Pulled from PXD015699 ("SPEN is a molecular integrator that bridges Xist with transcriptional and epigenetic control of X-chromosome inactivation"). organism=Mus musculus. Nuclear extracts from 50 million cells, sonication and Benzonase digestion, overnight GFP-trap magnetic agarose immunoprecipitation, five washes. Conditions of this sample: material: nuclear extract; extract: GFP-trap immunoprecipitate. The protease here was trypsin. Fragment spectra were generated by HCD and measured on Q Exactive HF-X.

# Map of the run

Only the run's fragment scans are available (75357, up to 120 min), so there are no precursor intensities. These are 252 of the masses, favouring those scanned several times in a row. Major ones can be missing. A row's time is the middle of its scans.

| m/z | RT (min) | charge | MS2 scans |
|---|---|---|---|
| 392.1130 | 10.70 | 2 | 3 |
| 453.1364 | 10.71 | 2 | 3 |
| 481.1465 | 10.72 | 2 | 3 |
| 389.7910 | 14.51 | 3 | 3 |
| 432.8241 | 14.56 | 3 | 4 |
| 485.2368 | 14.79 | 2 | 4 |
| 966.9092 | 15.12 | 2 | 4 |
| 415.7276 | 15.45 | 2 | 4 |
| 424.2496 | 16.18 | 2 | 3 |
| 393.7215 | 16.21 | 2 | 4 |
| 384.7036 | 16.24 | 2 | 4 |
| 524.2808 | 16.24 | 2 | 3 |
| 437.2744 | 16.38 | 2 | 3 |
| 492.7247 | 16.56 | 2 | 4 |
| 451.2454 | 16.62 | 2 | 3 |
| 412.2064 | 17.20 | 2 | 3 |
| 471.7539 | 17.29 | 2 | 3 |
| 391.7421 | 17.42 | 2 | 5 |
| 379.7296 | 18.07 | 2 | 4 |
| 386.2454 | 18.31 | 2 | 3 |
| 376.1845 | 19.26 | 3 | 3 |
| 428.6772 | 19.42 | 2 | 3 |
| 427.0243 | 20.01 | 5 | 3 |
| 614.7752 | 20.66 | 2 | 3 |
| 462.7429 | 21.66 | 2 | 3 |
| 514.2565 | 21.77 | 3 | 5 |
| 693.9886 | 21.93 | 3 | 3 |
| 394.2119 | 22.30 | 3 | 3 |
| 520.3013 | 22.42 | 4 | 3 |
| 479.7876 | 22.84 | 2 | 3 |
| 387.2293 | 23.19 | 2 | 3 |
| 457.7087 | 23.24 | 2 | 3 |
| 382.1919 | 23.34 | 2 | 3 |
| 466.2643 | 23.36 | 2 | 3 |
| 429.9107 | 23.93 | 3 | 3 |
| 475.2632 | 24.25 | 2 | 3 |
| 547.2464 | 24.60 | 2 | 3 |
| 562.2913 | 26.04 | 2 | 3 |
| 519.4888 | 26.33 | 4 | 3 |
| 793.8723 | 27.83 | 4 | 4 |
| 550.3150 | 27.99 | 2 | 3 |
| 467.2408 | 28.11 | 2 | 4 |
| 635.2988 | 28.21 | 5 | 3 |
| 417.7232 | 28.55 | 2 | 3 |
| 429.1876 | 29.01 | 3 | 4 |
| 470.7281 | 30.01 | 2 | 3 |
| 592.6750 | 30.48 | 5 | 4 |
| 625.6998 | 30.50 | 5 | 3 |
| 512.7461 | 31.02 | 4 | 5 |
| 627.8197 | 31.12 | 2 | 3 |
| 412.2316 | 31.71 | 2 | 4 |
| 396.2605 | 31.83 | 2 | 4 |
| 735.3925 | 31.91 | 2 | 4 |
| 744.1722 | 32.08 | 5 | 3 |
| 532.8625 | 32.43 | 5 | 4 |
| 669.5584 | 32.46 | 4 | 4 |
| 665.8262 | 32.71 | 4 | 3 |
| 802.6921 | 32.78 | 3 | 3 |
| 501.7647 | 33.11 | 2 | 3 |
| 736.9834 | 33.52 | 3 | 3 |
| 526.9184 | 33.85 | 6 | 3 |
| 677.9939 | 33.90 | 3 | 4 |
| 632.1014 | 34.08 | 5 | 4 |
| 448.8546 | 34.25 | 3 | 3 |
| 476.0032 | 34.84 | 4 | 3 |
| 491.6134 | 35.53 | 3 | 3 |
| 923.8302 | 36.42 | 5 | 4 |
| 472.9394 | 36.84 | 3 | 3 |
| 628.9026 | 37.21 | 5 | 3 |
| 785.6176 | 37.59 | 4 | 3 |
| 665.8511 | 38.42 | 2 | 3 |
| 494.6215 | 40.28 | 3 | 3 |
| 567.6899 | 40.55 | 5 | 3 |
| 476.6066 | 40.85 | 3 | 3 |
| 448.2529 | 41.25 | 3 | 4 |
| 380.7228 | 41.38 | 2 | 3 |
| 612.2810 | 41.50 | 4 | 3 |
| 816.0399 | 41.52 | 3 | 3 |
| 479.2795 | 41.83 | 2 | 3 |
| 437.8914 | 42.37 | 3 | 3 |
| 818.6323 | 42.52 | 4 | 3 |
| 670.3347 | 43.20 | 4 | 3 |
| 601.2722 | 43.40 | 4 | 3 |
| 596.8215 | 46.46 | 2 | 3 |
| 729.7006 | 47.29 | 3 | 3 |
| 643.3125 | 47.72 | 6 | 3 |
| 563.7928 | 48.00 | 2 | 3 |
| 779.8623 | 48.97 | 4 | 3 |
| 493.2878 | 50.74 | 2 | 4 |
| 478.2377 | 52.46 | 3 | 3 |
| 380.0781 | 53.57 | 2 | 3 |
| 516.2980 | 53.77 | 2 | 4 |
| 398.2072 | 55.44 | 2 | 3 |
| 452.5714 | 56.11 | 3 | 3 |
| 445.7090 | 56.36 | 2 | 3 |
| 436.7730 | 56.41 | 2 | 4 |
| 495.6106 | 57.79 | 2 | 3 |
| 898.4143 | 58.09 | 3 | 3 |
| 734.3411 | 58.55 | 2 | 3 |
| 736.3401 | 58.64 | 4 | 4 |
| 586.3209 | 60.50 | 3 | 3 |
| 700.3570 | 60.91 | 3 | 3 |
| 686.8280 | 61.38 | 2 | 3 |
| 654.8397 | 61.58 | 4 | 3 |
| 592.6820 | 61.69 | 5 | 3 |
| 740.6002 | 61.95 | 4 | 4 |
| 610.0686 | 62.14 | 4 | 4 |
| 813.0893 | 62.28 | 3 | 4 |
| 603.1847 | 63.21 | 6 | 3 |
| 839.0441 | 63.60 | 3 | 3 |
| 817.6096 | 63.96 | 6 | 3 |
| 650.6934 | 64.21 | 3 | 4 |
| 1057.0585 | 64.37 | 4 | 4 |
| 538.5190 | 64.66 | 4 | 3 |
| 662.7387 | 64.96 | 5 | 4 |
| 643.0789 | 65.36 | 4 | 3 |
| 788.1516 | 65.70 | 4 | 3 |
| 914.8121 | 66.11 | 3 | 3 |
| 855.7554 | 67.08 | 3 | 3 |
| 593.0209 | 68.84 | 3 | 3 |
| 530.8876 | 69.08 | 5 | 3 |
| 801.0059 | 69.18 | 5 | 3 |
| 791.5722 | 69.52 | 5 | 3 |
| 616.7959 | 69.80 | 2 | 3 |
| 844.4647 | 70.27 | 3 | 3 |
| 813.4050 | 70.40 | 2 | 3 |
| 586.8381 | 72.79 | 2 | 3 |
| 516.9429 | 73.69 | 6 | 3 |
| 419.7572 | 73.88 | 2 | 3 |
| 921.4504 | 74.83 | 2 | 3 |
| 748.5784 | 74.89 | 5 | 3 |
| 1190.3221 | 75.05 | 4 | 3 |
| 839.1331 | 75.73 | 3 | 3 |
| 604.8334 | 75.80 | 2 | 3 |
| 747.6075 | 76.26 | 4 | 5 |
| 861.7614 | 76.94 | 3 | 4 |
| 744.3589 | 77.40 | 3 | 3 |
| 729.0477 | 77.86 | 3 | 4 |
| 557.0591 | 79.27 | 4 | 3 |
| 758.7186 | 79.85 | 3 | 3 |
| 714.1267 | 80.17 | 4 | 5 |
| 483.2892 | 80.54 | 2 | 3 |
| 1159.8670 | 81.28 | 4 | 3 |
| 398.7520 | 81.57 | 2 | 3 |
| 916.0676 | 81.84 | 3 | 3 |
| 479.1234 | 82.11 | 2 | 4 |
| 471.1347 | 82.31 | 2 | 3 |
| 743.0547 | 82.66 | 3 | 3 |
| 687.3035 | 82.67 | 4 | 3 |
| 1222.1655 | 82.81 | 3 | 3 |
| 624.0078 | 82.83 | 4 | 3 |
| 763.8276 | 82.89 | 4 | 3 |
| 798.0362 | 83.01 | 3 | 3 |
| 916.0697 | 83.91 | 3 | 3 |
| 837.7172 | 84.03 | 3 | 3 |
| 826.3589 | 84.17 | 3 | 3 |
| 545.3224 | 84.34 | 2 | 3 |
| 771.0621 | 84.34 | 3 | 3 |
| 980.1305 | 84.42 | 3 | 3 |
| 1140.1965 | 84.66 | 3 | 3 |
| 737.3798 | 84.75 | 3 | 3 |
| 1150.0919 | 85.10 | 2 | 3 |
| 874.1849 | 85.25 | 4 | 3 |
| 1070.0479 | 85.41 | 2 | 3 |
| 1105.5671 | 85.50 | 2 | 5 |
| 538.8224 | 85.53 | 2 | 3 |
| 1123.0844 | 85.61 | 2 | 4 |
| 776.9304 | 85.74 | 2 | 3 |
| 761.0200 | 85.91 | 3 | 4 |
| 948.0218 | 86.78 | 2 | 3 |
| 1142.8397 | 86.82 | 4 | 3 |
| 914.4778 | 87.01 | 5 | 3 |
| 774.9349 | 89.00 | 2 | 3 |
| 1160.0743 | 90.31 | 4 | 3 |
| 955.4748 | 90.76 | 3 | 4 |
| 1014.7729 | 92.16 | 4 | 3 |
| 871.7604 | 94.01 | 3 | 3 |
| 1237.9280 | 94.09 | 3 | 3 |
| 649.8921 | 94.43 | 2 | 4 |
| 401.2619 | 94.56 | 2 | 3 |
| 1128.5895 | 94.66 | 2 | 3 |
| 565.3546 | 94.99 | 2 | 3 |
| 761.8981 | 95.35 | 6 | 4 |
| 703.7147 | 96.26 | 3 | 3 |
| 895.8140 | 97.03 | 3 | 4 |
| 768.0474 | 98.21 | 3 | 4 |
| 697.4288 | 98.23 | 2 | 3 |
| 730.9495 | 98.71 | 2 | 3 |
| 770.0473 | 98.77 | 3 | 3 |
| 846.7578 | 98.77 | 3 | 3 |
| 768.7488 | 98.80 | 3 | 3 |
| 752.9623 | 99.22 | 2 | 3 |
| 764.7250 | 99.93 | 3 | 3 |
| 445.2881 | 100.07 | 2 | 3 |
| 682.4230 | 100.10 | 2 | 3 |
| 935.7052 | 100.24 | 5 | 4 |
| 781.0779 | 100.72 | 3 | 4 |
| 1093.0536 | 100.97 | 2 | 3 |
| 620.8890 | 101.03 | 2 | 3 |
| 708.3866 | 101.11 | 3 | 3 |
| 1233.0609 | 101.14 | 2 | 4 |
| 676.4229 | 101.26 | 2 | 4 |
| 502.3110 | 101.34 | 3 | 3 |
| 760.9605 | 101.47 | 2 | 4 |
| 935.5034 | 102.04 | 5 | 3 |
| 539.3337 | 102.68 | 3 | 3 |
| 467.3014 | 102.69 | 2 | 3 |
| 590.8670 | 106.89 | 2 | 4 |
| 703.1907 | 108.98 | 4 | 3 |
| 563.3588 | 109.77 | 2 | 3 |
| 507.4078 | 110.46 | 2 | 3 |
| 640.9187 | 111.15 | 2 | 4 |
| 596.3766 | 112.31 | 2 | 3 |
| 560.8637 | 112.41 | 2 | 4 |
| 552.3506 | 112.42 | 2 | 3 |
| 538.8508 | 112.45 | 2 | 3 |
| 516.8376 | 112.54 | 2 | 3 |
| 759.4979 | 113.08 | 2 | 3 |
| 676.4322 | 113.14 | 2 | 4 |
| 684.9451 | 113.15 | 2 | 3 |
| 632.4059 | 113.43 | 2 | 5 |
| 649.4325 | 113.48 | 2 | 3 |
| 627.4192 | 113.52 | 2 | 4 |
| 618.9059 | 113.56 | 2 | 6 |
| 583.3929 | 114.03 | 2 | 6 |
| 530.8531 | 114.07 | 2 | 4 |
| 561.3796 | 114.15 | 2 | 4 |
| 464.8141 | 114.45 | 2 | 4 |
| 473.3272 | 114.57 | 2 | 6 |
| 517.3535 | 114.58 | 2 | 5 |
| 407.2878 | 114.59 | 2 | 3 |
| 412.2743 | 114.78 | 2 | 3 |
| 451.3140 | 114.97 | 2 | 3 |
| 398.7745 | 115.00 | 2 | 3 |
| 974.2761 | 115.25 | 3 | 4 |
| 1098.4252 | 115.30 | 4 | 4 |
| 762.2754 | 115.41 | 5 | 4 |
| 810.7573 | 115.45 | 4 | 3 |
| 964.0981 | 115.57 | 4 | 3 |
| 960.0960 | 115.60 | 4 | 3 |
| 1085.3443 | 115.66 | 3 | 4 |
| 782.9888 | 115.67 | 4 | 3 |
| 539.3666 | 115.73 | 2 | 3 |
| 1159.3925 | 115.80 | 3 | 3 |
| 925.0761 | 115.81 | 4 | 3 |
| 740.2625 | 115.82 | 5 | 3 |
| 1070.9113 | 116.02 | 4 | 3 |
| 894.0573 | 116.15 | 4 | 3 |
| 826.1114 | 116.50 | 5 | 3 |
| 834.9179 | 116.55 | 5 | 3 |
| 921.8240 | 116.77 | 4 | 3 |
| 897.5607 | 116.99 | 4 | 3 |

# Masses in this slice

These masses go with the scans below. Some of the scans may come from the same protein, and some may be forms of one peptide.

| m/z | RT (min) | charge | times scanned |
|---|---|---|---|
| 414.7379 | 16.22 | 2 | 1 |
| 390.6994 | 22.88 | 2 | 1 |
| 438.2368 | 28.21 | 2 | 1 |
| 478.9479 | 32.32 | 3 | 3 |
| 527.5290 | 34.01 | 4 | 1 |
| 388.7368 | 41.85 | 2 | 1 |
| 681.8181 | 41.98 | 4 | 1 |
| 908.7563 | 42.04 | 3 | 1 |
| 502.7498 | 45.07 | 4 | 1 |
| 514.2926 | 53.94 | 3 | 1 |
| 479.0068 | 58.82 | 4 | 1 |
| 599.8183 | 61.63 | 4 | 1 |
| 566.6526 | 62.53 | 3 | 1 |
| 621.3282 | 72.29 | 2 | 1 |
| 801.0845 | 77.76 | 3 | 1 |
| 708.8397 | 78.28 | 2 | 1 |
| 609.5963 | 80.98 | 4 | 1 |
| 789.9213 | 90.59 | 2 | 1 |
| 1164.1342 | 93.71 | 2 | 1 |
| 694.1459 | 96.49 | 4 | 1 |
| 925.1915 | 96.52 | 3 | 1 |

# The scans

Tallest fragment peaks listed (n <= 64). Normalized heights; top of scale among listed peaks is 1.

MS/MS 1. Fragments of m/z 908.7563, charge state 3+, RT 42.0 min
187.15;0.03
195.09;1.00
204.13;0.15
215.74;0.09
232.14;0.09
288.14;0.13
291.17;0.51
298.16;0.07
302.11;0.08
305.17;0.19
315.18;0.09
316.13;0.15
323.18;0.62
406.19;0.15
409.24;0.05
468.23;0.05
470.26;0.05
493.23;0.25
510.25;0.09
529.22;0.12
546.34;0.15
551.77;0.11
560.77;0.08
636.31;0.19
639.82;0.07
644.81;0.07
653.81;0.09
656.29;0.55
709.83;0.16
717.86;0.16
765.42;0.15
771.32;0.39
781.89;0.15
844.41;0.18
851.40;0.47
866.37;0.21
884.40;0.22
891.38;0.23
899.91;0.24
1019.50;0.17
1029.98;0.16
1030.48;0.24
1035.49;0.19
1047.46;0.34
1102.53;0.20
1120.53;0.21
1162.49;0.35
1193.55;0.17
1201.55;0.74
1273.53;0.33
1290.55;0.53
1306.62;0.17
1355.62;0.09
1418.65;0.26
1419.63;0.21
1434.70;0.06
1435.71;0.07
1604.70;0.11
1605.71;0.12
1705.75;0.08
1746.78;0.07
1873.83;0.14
ID: HGKPTDNTPATWKQDYIDYSDSGK
Chance of being right: 99%
Next best: none
Peak identities: 195.09 = b2 | 1201.55 = y21 2+ | 323.18 = b3 | 656.29 = y6 | 1290.55 = y11 | 291.17 = y3 | 851.40 = b8 | 771.32 = y7 | 1162.49 = y10 | 1047.46 = y9 | 1273.53 = y11-NH3 | 1418.65 = y12 | 493.23 = y5 | 884.40 = y8 | 1120.53 = b11 | 1102.53 = b11-H2O | 636.31 = b6 | 305.17 = b3-H2O | 1306.62 = b12 | 1019.50 = b10 | 717.86 = b13 2+ | 709.83 = y12 2+ | 406.19 = y4 | 781.89 = b14 2+ | 204.13 = y2 | 1873.83 = y16 | 288.14 = internal-TW | 1605.71 = y13 M+1 | 529.22 = internal-PTDNT | 551.77 = b11-H2O 2+ | 1604.70 = y13 | 315.18 = internal-WK | 510.25 = b10 2+ | 653.81 = b12 2+ | 560.77 = b11 2+ | 1705.75 = y14 | 1435.71 = b13 M+1 | 644.81 = b12-H2O 2+ | 1434.70 = b13

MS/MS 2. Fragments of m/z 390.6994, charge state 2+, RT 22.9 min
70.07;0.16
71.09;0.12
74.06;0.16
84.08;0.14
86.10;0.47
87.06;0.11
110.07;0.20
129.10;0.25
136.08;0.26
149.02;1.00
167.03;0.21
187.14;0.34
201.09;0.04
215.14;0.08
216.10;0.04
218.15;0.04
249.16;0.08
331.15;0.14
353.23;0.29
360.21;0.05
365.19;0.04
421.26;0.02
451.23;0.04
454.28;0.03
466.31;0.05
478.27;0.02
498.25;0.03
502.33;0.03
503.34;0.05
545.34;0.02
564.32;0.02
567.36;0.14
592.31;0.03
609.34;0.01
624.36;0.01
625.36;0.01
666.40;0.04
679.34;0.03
ID: TSNLSMK
Chance of being right: 98%
Next best: none
Peak identities: 86.10 = Imm-L/I | 129.10 = y1-H2O | 74.06 = a1 | 84.08 = Imm-K-NH3 | 87.06 = Imm-N | 365.19 = y3 | 679.34 = y6 | 592.31 = y5 | 478.27 = y4

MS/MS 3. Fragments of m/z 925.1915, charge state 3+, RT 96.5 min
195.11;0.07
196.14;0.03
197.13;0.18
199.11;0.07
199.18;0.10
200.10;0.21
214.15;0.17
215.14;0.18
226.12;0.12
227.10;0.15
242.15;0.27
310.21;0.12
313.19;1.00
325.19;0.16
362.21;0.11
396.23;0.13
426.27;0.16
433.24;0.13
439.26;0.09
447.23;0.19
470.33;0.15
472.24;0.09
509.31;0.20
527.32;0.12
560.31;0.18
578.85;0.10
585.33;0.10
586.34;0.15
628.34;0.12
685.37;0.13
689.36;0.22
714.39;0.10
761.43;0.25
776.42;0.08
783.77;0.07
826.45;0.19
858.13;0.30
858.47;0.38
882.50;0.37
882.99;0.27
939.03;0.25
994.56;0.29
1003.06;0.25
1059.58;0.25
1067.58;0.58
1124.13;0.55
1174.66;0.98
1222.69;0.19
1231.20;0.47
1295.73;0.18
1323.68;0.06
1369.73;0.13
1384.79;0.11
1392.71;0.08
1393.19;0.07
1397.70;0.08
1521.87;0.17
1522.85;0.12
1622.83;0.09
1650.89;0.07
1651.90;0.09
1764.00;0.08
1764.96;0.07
ID: LAQLTLEQILEHLDNLRLNLANTK
Chance of being right: 99%
Next best: none
Peak identities: 313.19 = b3 | 1174.66 = y20 2+ | 1067.58 = y18 2+ | 1124.13 = y19 2+ | 1231.20 = y21 2+ | 882.50 = y15 2+ | 994.56 = y17-NH3 2+ | 242.15 = internal-QL | 761.43 = y13 2+ | 939.03 = y16 2+ | 1003.06 = y17 2+ | 200.10 = internal-AQ | 509.31 = b5-H2O | 1222.69 = y21-NH3 2+ | 215.14 = internal-LT | 197.13 = internal-LT-H2O | 214.15 = internal-QL-CO | 1521.87 = y13 | 426.27 = b4 | 433.24 = y4 | 527.32 = b5 | 362.21 = y3 | 1384.79 = y12 | 578.85 = y10 2+ | 1651.90 = y14 M+1 | 472.24 = internal-TLEQ | 1764.00 = y15 | 1650.89 = y14

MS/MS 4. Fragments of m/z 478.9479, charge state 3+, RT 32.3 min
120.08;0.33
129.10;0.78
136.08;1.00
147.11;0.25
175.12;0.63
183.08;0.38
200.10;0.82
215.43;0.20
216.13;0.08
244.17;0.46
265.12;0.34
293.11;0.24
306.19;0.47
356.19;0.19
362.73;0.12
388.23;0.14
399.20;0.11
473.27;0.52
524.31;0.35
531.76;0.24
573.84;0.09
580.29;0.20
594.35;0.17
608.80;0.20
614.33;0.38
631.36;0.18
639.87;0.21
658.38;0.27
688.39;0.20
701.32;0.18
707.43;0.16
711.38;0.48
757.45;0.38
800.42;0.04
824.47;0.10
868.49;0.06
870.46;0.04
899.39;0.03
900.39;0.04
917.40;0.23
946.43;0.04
ID: RANIRLPPEVNR
Chance of being right: 99%
Next best: none
Peak identities: 175.12 = y1 | 473.27 = p-NH3 3+ | 711.38 = y6 | 306.19 = b5 2+ | 614.33 = y5 | 524.31 = b9 2+ | 639.87 = y11 2+ | 356.19 = y6 2+ | 631.36 = y11-NH3 2+ | 594.35 = b5-NH3 | 707.43 = b6-NH3 | 388.23 = y3 | 362.73 = b6 2+ | 824.47 = y7 | 573.84 = b10 2+

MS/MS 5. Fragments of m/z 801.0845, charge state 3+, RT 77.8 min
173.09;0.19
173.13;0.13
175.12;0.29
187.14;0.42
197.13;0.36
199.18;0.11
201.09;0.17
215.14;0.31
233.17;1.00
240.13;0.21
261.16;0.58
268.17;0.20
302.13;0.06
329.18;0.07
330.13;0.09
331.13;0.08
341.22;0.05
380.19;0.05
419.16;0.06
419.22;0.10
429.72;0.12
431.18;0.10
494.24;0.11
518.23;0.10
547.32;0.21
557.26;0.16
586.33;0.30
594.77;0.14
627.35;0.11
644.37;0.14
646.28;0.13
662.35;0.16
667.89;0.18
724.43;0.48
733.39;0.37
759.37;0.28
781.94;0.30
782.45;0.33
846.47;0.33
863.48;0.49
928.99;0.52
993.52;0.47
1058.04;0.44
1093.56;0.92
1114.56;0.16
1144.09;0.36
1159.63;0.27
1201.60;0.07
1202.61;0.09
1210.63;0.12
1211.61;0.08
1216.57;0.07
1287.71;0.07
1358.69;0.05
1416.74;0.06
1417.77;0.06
ID: ITAEEMYDIFGKYGPIRQIR picked at isotope +1
Chance of being right: 99%
Next best: none
Peak identities: 233.17 = internal-IF-CO | 1093.56 = y18 2+ | 261.16 = internal-IF | 928.99 = y15 2+ | 863.48 = y14 2+ | 724.43 = y12 2+ | 993.52 = y16 2+ | 1058.04 = y17 2+ | 187.14 = a2 | 1144.09 = y19 2+ | 197.13 = b2-H2O | 782.45 = y13 2+ M+1 | 215.14 = b2 | 781.94 = y13 2+ | 175.12 = y1 | 268.17 = b3-H2O | 173.09 = internal-TA | 667.89 = y11 2+ | 201.09 = internal-AE | 431.18 = internal-TAEE | 330.13 = internal-AEE | 302.13 = internal-TAE

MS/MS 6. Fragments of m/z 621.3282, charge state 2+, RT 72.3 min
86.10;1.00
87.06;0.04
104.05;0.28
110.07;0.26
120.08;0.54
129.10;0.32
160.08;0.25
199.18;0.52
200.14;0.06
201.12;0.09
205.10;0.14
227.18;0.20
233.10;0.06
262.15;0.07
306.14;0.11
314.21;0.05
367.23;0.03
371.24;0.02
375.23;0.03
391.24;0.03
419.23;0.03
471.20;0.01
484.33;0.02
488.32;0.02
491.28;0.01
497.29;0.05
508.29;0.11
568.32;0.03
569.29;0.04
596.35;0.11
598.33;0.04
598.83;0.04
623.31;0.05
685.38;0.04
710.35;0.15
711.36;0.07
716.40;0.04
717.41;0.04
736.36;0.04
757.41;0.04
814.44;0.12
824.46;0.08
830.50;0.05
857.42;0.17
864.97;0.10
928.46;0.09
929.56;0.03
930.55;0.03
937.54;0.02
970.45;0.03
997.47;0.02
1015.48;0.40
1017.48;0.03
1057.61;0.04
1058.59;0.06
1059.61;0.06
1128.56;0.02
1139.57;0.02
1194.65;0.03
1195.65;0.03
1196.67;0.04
ID: LLSAFSDFVSR
Chance of being right: 99%
Next best: none
Peak identities: 86.10 = Imm-L/I | 120.08 = Imm-F | 199.18 = a2 | 1015.48 = y9 | 227.18 = b2 | 857.42 = y7 | 710.35 = y6 | 508.29 = y4 | 306.14 = internal-SAF | 928.46 = y8 | 201.12 = internal-LS | 262.15 = y2 | 623.31 = y5 | 314.21 = b3 | 367.23 = b4-H2O | 419.23 = internal-LSAF | 997.47 = y9-H2O | 1128.56 = y10

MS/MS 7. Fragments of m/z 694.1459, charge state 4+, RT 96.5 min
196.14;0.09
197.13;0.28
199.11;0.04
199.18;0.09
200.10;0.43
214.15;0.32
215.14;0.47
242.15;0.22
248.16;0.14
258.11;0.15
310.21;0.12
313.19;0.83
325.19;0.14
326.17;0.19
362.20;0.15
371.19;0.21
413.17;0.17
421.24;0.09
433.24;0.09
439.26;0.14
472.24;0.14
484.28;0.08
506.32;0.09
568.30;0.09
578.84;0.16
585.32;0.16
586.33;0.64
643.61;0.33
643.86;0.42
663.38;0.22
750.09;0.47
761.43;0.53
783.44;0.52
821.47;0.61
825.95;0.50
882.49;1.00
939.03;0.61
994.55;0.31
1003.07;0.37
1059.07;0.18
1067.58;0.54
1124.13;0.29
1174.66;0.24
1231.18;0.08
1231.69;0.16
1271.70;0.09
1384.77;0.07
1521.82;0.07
The same neutral mass as scan 3, at another charge and at about the same time. Shared peaks include scan 3's y13 2+, y15 2+, y16 2+, y17 2+, y18 2+, y19 2+, y20 2+ and y21 2+.
ID: LAQLTLEQILEHLDNLRLNLANTK
Chance of being right: 99%
Next best: none
Peak identities: 882.49 = y15 2+ | 313.19 = b3 | 939.03 = y16 2+ | 1067.58 = y18 2+ | 761.43 = y13 2+ | 783.44 = y20 3+ | 825.95 = y14 2+ | 215.14 = internal-LT | 200.10 = internal-AQ | 1003.07 = y17 2+ | 214.15 = internal-QL-CO | 994.55 = y17-NH3 2+ | 1124.13 = y19 2+ | 197.13 = internal-LT-H2O | 1174.66 = y20 2+ | 242.15 = internal-QL | 371.19 = internal-LEQ | 1059.07 = y18-NH3 2+ | 578.84 = y10 2+ | 258.11 = internal-EQ | 362.20 = y3 | 248.16 = y2 | 472.24 = internal-TLEQ | 1271.70 = y11 | 433.24 = y4 | 484.28 = internal-LEQI | 1231.18 = y21 2+

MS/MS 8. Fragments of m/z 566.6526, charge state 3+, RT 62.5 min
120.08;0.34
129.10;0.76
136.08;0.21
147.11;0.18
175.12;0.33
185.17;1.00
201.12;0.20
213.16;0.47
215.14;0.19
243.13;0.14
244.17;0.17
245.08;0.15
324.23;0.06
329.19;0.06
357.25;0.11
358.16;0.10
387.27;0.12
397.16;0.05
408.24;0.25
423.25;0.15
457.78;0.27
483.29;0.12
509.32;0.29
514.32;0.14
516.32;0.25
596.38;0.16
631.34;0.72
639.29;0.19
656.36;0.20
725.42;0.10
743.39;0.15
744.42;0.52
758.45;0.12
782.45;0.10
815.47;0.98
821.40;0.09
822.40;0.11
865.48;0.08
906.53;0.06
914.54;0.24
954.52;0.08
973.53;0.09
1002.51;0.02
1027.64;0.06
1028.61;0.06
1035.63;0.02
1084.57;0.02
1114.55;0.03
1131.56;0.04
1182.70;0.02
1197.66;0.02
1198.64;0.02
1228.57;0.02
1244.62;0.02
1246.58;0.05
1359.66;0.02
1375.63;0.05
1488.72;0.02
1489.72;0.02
ID: SGKPILEGTALDEVLR
Chance of being right: 99%
Next best: none
Peak identities: 815.47 = y7 | 631.34 = y5 | 744.42 = y6 | 175.12 = y1 | 408.24 = y7 2+ | 516.32 = y4 | 656.36 = y12-NH3 2+ | 596.38 = b6 | 483.29 = b5 | 387.27 = y3 | 782.45 = b8 | 358.16 = internal-LDE | 725.42 = b7 | 973.53 = y9 | 865.48 = b9-H2O | 954.52 = b10 | 324.23 = internal-PIL | 1084.57 = y10-H2O | 1197.66 = y11-H2O | 1198.64 = y11-NH3

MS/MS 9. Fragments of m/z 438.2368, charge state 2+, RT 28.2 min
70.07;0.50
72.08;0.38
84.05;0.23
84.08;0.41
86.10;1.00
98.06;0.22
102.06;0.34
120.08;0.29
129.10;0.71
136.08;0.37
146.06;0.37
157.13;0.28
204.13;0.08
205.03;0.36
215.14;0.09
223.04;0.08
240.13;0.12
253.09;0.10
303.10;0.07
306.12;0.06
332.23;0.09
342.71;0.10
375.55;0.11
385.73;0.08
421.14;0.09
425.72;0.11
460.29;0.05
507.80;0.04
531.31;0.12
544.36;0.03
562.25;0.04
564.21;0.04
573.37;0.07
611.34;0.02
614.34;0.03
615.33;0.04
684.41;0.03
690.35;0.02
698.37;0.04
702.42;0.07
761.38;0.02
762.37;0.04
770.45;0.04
ID: (+42.01)-MELQKGK
Chance of being right: 99%
Next best: none
Peak identities: 86.10 = Imm-L/I | 129.10 = y1-H2O | 84.08 = Imm-K-NH3 | 146.06 = a1 | 102.06 = Imm-E | 84.05 = Imm-E-H2O | 342.71 = y6-H2O 2+ | 332.23 = y3 | 204.13 = y2 | 303.10 = b2 | 702.42 = y6 | 573.37 = y5 | 460.29 = y4 | 684.41 = y6-H2O

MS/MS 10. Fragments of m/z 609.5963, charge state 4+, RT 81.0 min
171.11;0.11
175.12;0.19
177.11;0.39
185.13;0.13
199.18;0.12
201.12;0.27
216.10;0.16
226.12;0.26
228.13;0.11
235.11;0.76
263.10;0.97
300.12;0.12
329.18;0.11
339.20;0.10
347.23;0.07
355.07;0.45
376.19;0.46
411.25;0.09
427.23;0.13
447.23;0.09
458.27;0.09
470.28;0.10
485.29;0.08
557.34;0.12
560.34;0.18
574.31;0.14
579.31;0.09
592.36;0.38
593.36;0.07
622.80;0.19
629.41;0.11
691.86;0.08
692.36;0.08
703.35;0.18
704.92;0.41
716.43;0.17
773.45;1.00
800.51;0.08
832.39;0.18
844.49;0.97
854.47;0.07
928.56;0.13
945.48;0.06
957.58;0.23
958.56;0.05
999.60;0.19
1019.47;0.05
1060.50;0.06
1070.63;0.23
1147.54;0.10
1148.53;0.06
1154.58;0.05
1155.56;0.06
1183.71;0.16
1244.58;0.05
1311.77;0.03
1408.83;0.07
ID: NTLVTEAVQAPQLAAEAVNVIKR
Chance of being right: 99%
Next best: none
Peak identities: 704.92 = y13 2+ | 592.36 = y11 2+ | 1070.63 = y10 | 175.12 = y1 | 999.60 = y9 | 216.10 = b2 | 1183.71 = y11 | 928.56 = y8 | 629.41 = y5 | 329.18 = b3 | 470.28 = y13 3+ | 339.20 = internal-PQL | 1408.83 = y13 | 1311.77 = y12
Looks chimeric with: DFLAGGVAAAISK (2+, m/z 610.34): 263.10 = b2 | 347.23 = y3 | 376.19 = b3 | 447.23 = b4 | 560.34 = y6 | 716.43 = y8 | 773.45 = y9 | 844.49 = y10 | 957.58 = y11

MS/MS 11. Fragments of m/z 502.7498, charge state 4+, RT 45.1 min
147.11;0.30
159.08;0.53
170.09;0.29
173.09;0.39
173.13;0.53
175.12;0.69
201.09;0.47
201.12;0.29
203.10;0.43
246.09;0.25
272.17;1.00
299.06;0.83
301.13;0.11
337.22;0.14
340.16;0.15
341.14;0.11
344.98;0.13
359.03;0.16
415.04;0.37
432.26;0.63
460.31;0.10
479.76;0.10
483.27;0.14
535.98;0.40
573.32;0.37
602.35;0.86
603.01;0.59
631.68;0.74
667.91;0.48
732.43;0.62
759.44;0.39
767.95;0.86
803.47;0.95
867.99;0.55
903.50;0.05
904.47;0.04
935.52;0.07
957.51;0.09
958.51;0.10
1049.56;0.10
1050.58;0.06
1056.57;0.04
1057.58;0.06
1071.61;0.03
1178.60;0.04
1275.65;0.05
ID: TETTHYPENFDLKGSLR
Chance of being right: 90%
Next best: none
Peak identities: 175.12 = y1 | 432.26 = y4 | 203.10 = a2 | 337.22 = y6 2+ | 1049.56 = y9 | 935.52 = y8 | 1275.65 = y11 | 1178.60 = y10

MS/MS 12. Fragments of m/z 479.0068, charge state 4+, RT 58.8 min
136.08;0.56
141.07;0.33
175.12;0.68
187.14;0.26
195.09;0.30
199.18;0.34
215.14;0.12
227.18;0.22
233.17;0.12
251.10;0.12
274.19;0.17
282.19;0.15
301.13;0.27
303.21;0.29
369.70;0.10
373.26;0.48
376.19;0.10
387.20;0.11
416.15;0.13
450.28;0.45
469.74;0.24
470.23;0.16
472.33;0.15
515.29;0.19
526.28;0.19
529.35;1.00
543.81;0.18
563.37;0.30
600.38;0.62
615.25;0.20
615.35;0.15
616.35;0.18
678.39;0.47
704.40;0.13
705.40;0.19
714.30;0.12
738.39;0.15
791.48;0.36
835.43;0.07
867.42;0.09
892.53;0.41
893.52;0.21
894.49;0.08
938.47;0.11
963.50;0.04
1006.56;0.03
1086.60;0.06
ID: ADYHQVLGHTLDIFKR
Chance of being right: 99%
Next best: none
Peak identities: 175.12 = y1 | 136.08 = Imm-Y | 678.39 = y5 | 450.28 = y3 | 892.53 = y7 | 791.48 = y6 | 563.37 = y4 | 303.21 = y2 | 615.25 = b5 | 515.29 = y8 2+ | 705.40 = y12-NH3 2+ | 543.81 = y9 2+ | 282.19 = y4 2+ | 416.15 = internal-DYH | 1086.60 = y9

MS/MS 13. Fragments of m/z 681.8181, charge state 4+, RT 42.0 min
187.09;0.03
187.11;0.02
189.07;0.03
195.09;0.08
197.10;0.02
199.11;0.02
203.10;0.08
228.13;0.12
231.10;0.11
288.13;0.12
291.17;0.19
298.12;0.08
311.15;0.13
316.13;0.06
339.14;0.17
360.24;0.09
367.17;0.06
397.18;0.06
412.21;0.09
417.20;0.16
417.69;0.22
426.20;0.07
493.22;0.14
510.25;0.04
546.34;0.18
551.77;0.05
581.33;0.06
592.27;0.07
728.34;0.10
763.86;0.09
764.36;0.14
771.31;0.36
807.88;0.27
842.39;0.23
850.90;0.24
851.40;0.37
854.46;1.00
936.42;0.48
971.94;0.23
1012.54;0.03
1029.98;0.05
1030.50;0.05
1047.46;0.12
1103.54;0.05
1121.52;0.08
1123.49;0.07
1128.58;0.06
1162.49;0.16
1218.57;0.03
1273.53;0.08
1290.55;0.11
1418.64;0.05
Same neutral mass as scan 1, at another charge and at about the same time. The peaks in common include scan 1's b10 2+, y3, y5, y7, y9, y10, y11 and y12.
ID: HGKPTDNTPATWKQDYIDYSDSGK
Chance of being right: 90%
Next best: none
Peak identities: 851.40 = b8 | 771.31 = y7 | 417.69 = b8-NH3 2+ | 291.17 = y3 | 417.20 = b8-H2O 2+ | 1162.49 = y10 | 493.22 = y5 | 1047.46 = y9 | 1290.55 = y11 | 195.09 = b2 | 1273.53 = y11-NH3 | 426.20 = b8 2+ | 367.17 = b7-NH3 2+ | 1418.64 = y12 | 551.77 = b11-H2O 2+ | 510.25 = b10 2+ | 187.11 = y2-NH3

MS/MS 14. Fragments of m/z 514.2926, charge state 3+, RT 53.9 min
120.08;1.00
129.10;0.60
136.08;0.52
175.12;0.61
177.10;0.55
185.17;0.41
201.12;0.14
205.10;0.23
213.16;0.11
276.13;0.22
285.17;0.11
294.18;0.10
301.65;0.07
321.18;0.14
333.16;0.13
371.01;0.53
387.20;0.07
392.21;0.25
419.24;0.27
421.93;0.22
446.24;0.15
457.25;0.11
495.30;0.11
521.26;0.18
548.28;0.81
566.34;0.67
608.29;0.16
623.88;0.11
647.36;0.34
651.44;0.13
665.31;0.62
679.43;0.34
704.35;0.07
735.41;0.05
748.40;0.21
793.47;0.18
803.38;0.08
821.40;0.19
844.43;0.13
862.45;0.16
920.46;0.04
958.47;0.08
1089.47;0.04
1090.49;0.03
ID: QRPLALNTVEMLR
Chance of being right: 99%
Next best: none
Peak identities: 548.28 = y4 | 566.34 = b5 | 175.12 = y1 | 679.43 = b6 | 419.24 = y3 | 748.40 = y6 | 793.47 = b7 | 862.45 = y7 | 844.43 = y7-H2O | 495.30 = b4 | 285.17 = b2

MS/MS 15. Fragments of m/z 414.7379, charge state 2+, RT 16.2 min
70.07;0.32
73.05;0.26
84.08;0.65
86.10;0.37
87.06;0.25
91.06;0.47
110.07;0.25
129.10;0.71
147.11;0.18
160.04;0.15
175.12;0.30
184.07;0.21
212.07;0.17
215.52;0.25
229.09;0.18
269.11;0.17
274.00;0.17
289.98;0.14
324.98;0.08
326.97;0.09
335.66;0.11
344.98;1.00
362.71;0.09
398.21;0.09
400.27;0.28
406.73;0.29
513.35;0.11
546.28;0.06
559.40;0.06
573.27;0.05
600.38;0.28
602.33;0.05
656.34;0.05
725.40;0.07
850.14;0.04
ID: NNSLPRK
Chance of being right: 95%
Next best: none
Peak identities: 129.10 = y1-H2O | 84.08 = Imm-K-NH3 | 86.10 = Imm-L/I | 70.07 = Imm-P | 400.27 = y3 | 600.38 = y5 | 87.06 = a1 | 147.11 = y1 | 229.09 = b2 | 212.07 = b2-NH3 | 513.35 = y4

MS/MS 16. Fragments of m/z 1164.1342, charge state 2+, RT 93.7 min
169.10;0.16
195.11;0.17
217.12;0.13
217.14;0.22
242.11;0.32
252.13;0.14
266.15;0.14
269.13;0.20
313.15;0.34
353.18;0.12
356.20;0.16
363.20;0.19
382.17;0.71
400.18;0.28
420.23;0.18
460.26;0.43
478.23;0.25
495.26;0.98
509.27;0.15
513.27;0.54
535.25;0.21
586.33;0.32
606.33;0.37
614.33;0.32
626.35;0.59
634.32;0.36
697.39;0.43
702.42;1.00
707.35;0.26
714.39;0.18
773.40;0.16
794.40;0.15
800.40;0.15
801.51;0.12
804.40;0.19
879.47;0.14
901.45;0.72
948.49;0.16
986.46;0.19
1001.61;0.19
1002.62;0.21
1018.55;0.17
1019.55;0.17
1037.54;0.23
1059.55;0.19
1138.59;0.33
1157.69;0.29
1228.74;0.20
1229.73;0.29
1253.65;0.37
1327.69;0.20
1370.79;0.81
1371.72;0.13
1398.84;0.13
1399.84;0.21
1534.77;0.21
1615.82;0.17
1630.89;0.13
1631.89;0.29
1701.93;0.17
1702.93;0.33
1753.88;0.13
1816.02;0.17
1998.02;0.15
ID: (+42.01)-AQASLLACEGLAGVSLVPTAASKK
Chance of being right: 99%
Next best: none
Peak identities: 702.42 = y7 | 495.26 = b5-H2O | 382.17 = b4-H2O | 626.35 = b6 | 513.27 = b5 | 697.39 = b7 | 313.15 = b3 | 1702.93 = y18 M+1 | 242.11 = b2 | 1157.69 = y12 | 1229.73 = y13 M+1 | 400.18 = b4 | 1002.62 = y10 M+1 | 1399.84 = y15 M+1 | 1228.74 = y13 | 1001.61 = y10 | 986.46 = b10 | 1701.93 = y18 | 800.40 = b8 | 1398.84 = y15 | 1630.89 = y17

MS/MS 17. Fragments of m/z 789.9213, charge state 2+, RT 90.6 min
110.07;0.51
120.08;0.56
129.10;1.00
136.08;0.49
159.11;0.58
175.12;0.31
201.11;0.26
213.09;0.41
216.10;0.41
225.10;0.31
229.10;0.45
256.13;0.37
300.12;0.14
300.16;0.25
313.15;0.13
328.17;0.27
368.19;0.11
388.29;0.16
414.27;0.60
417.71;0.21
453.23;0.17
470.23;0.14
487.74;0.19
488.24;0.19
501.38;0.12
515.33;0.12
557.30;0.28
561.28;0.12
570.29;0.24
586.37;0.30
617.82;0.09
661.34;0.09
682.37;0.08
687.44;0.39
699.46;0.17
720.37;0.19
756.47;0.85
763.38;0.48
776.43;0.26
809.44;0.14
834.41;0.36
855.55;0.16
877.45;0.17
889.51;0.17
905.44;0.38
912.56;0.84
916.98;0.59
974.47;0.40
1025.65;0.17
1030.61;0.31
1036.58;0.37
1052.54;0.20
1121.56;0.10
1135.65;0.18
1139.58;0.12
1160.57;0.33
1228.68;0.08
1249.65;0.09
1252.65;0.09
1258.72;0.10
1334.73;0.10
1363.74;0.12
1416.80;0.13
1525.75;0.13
ID: TNPMVFLSQFPLGK
Chance of being right: 99%
Next best: none
Peak identities: 129.10 = y1-H2O | 414.27 = y4 | 120.08 = Imm-F | 216.10 = b2 | 1036.58 = y9 | 776.43 = y7 | 1135.65 = y10 | 889.51 = y8 | 313.15 = b3 | 1363.74 = y12 | 1249.65 = y11-NH3 | 682.37 = y12 2+

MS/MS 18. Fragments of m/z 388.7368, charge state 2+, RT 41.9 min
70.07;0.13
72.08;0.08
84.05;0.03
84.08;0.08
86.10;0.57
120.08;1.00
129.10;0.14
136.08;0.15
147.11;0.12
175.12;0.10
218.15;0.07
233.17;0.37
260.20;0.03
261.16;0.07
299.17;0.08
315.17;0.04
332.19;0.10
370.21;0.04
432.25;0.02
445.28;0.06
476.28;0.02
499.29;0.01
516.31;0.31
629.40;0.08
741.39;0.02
ID: FLALNAK
Chance of being right: 99%
Next best: none
Peak identities: 120.08 = Imm-F | 86.10 = Imm-L/I | 233.17 = a2 | 516.31 = y5 | 129.10 = y1-H2O | 147.11 = y1 | 332.19 = b3 | 299.17 = internal-ALN | 629.40 = y6 | 84.08 = Imm-K-NH3 | 218.15 = y2 | 261.16 = b2 | 445.28 = b4 | 370.21 = internal-ALNA | 315.17 = y3-NH3 | 499.29 = y5-NH3

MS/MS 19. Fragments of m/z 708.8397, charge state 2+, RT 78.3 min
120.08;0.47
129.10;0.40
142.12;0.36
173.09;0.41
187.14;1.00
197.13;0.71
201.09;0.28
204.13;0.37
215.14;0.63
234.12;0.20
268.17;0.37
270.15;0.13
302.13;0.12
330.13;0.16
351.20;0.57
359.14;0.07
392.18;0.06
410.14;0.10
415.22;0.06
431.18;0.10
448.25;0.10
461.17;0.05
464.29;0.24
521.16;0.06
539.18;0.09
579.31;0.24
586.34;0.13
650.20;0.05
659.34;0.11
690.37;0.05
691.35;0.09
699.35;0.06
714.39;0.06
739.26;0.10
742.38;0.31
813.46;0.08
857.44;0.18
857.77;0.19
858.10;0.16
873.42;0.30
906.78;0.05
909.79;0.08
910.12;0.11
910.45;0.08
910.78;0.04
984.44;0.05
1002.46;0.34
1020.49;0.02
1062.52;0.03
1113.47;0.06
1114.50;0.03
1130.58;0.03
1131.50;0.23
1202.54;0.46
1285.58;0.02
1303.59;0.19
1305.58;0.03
ID: ITAEEMYDIFGK
Chance of being right: 99%
Next best: none
Peak identities: 187.14 = a2 | 197.13 = b2-H2O | 215.14 = b2 | 351.20 = y3 | 120.08 = Imm-F | 1202.54 = y10 | 173.09 = internal-TA | 129.10 = y1-H2O | 268.17 = b3-H2O | 204.13 = y2 | 1002.46 = y8 | 742.38 = y6 | 873.42 = y7 | 201.09 = internal-AE | 464.29 = y4 | 579.31 = y5 | 1131.50 = y9 | 1303.59 = y11 | 330.13 = internal-AEE | 302.13 = internal-TAE | 410.14 = internal-MYD | 431.18 = internal-TAEE | 539.18 = internal-EMYD | 415.22 = b4 | 392.18 = internal-YDI | 461.17 = internal-AEEM | 984.44 = y8-H2O | 1285.58 = y11-H2O

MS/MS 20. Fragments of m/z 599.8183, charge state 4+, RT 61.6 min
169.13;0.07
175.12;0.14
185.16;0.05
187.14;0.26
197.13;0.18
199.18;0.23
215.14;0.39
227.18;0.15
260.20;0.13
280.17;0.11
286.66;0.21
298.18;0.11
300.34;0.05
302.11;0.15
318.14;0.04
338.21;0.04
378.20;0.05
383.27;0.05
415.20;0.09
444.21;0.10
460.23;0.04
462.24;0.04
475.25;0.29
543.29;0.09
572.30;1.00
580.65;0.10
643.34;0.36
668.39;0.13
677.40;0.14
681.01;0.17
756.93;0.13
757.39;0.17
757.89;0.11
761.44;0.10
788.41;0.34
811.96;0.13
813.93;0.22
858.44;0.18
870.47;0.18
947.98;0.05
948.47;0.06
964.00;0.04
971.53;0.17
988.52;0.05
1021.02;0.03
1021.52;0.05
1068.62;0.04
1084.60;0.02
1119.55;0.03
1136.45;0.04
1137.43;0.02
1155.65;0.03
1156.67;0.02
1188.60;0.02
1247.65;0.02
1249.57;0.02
ID: ELIDWLIEHKEASDRETAIK
Chance of being right: 90%
Next best: none
Peak identities: 215.14 = a2 | 813.93 = y14 2+ | 870.47 = y15 2+ | 757.39 = y13 2+ | 681.01 = y17 3+ | 260.20 = y2 | 580.65 = y15 3+ | 415.20 = internal-IDW | 1021.52 = y17 2+ M+1 | 338.21 = b3-H2O | 462.24 = y12 3+ | 1119.55 = y10 | 1021.02 = y17 2+ | 1247.65 = y11

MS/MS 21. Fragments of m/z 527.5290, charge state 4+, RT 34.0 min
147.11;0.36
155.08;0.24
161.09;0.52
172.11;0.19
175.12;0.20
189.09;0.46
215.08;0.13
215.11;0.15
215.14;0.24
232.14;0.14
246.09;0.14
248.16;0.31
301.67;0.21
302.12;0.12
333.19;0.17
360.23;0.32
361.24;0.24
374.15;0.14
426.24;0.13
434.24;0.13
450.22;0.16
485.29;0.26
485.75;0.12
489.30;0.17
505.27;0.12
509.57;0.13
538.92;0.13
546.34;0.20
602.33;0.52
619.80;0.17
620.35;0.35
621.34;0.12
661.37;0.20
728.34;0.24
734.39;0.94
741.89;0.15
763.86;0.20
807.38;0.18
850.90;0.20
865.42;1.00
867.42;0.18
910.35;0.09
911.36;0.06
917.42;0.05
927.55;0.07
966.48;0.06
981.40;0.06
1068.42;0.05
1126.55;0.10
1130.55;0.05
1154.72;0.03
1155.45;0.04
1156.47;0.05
ID: QGLLDKHGKPTDNTPATWK
Chance of being right: 90%
Next best: none
Peak identities: 602.33 = y5 | 147.11 = y1 | 301.67 = y5 2+ | 333.19 = y2 | 434.24 = y3 | 505.27 = y4 | 1130.55 = y10

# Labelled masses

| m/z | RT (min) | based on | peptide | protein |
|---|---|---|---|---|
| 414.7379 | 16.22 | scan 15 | NNSLPRK | Ints3 |
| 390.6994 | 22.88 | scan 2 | TSNLSMK | Haus3 |
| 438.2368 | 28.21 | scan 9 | (+42.01)-MELQKGK | Ints3 |
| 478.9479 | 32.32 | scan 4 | RANIRLPPEVNR | Sf3b6 |
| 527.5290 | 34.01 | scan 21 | QGLLDKHGKPTDNTPATWK | Dkc1 |
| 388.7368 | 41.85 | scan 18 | FLALNAK | Haus3 |
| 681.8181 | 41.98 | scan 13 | HGKPTDNTPATWKQDYIDYSDSGK | Dkc1 |
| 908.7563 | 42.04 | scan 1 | HGKPTDNTPATWKQDYIDYSDSGK | Dkc1 |
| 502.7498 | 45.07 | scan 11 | TETTHYPENFDLKGSLR | Top3b |
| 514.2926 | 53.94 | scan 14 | QRPLALNTVEMLR | Top3b |
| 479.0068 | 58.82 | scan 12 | ADYHQVLGHTLDIFKR | Top3b |
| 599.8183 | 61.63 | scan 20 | ELIDWLIEHKEASDRETAIK | Deptor |
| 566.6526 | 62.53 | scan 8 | SGKPILEGTALDEVLR | Haus3 |
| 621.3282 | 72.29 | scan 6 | LLSAFSDFVSR | Rbm44 |
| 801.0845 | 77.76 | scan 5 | ITAEEMYDIFGKYGPIRQIR picked at isotope +1 | Sf3b6 |
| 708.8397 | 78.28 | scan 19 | ITAEEMYDIFGK | Sf3b6 |
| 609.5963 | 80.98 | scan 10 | NTLVTEAVQAPQLAAEAVNVIKR | Dkc1 |
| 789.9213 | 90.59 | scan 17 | TNPMVFLSQFPLGK | Haus3 |
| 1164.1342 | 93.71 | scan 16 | (+42.01)-AQASLLACEGLAGVSLVPTAASKK | Zfp740 |
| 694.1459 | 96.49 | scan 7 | LAQLTLEQILEHLDNLRLNLANTK | Ints3 |
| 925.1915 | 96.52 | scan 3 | LAQLTLEQILEHLDNLRLNLANTK | Ints3 |

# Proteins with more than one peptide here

- Scans 1, 10, 13 and 21: 3 peptides of H/ACA ribonucleoprotein complex subunit DKC1 (Dkc1, Q9ESX5). These scans cover residues 395-447 of its 509 residues.
- Scans 2, 8, 17 and 18: 4 peptides of HAUS augmin-like complex subunit 3 (Haus3, Q8QZX2). These scans cover residues 67-82, 134-140, 189-202 and 281-287 of its 570 residues.
- Scans 3, 7, 9 and 15: 3 peptides of Integrator complex subunit 3 (Ints3, Q7TPD0). These scans cover residues 1-7, 897-903 and 914-937 of its 1041 residues.
- Scans 4, 5 and 19: 3 peptides of Splicing factor 3B subunit 6 (Sf3b6, P59708). These scans cover residues 8-19 and 30-49 of its 125 residues.
- Scans 11, 12 and 14: 3 peptides of DNA topoisomerase 3-beta-1 (Top3b, Q9Z321). These scans cover residues 296-308, 339-355 and 576-591 of its 862 residues.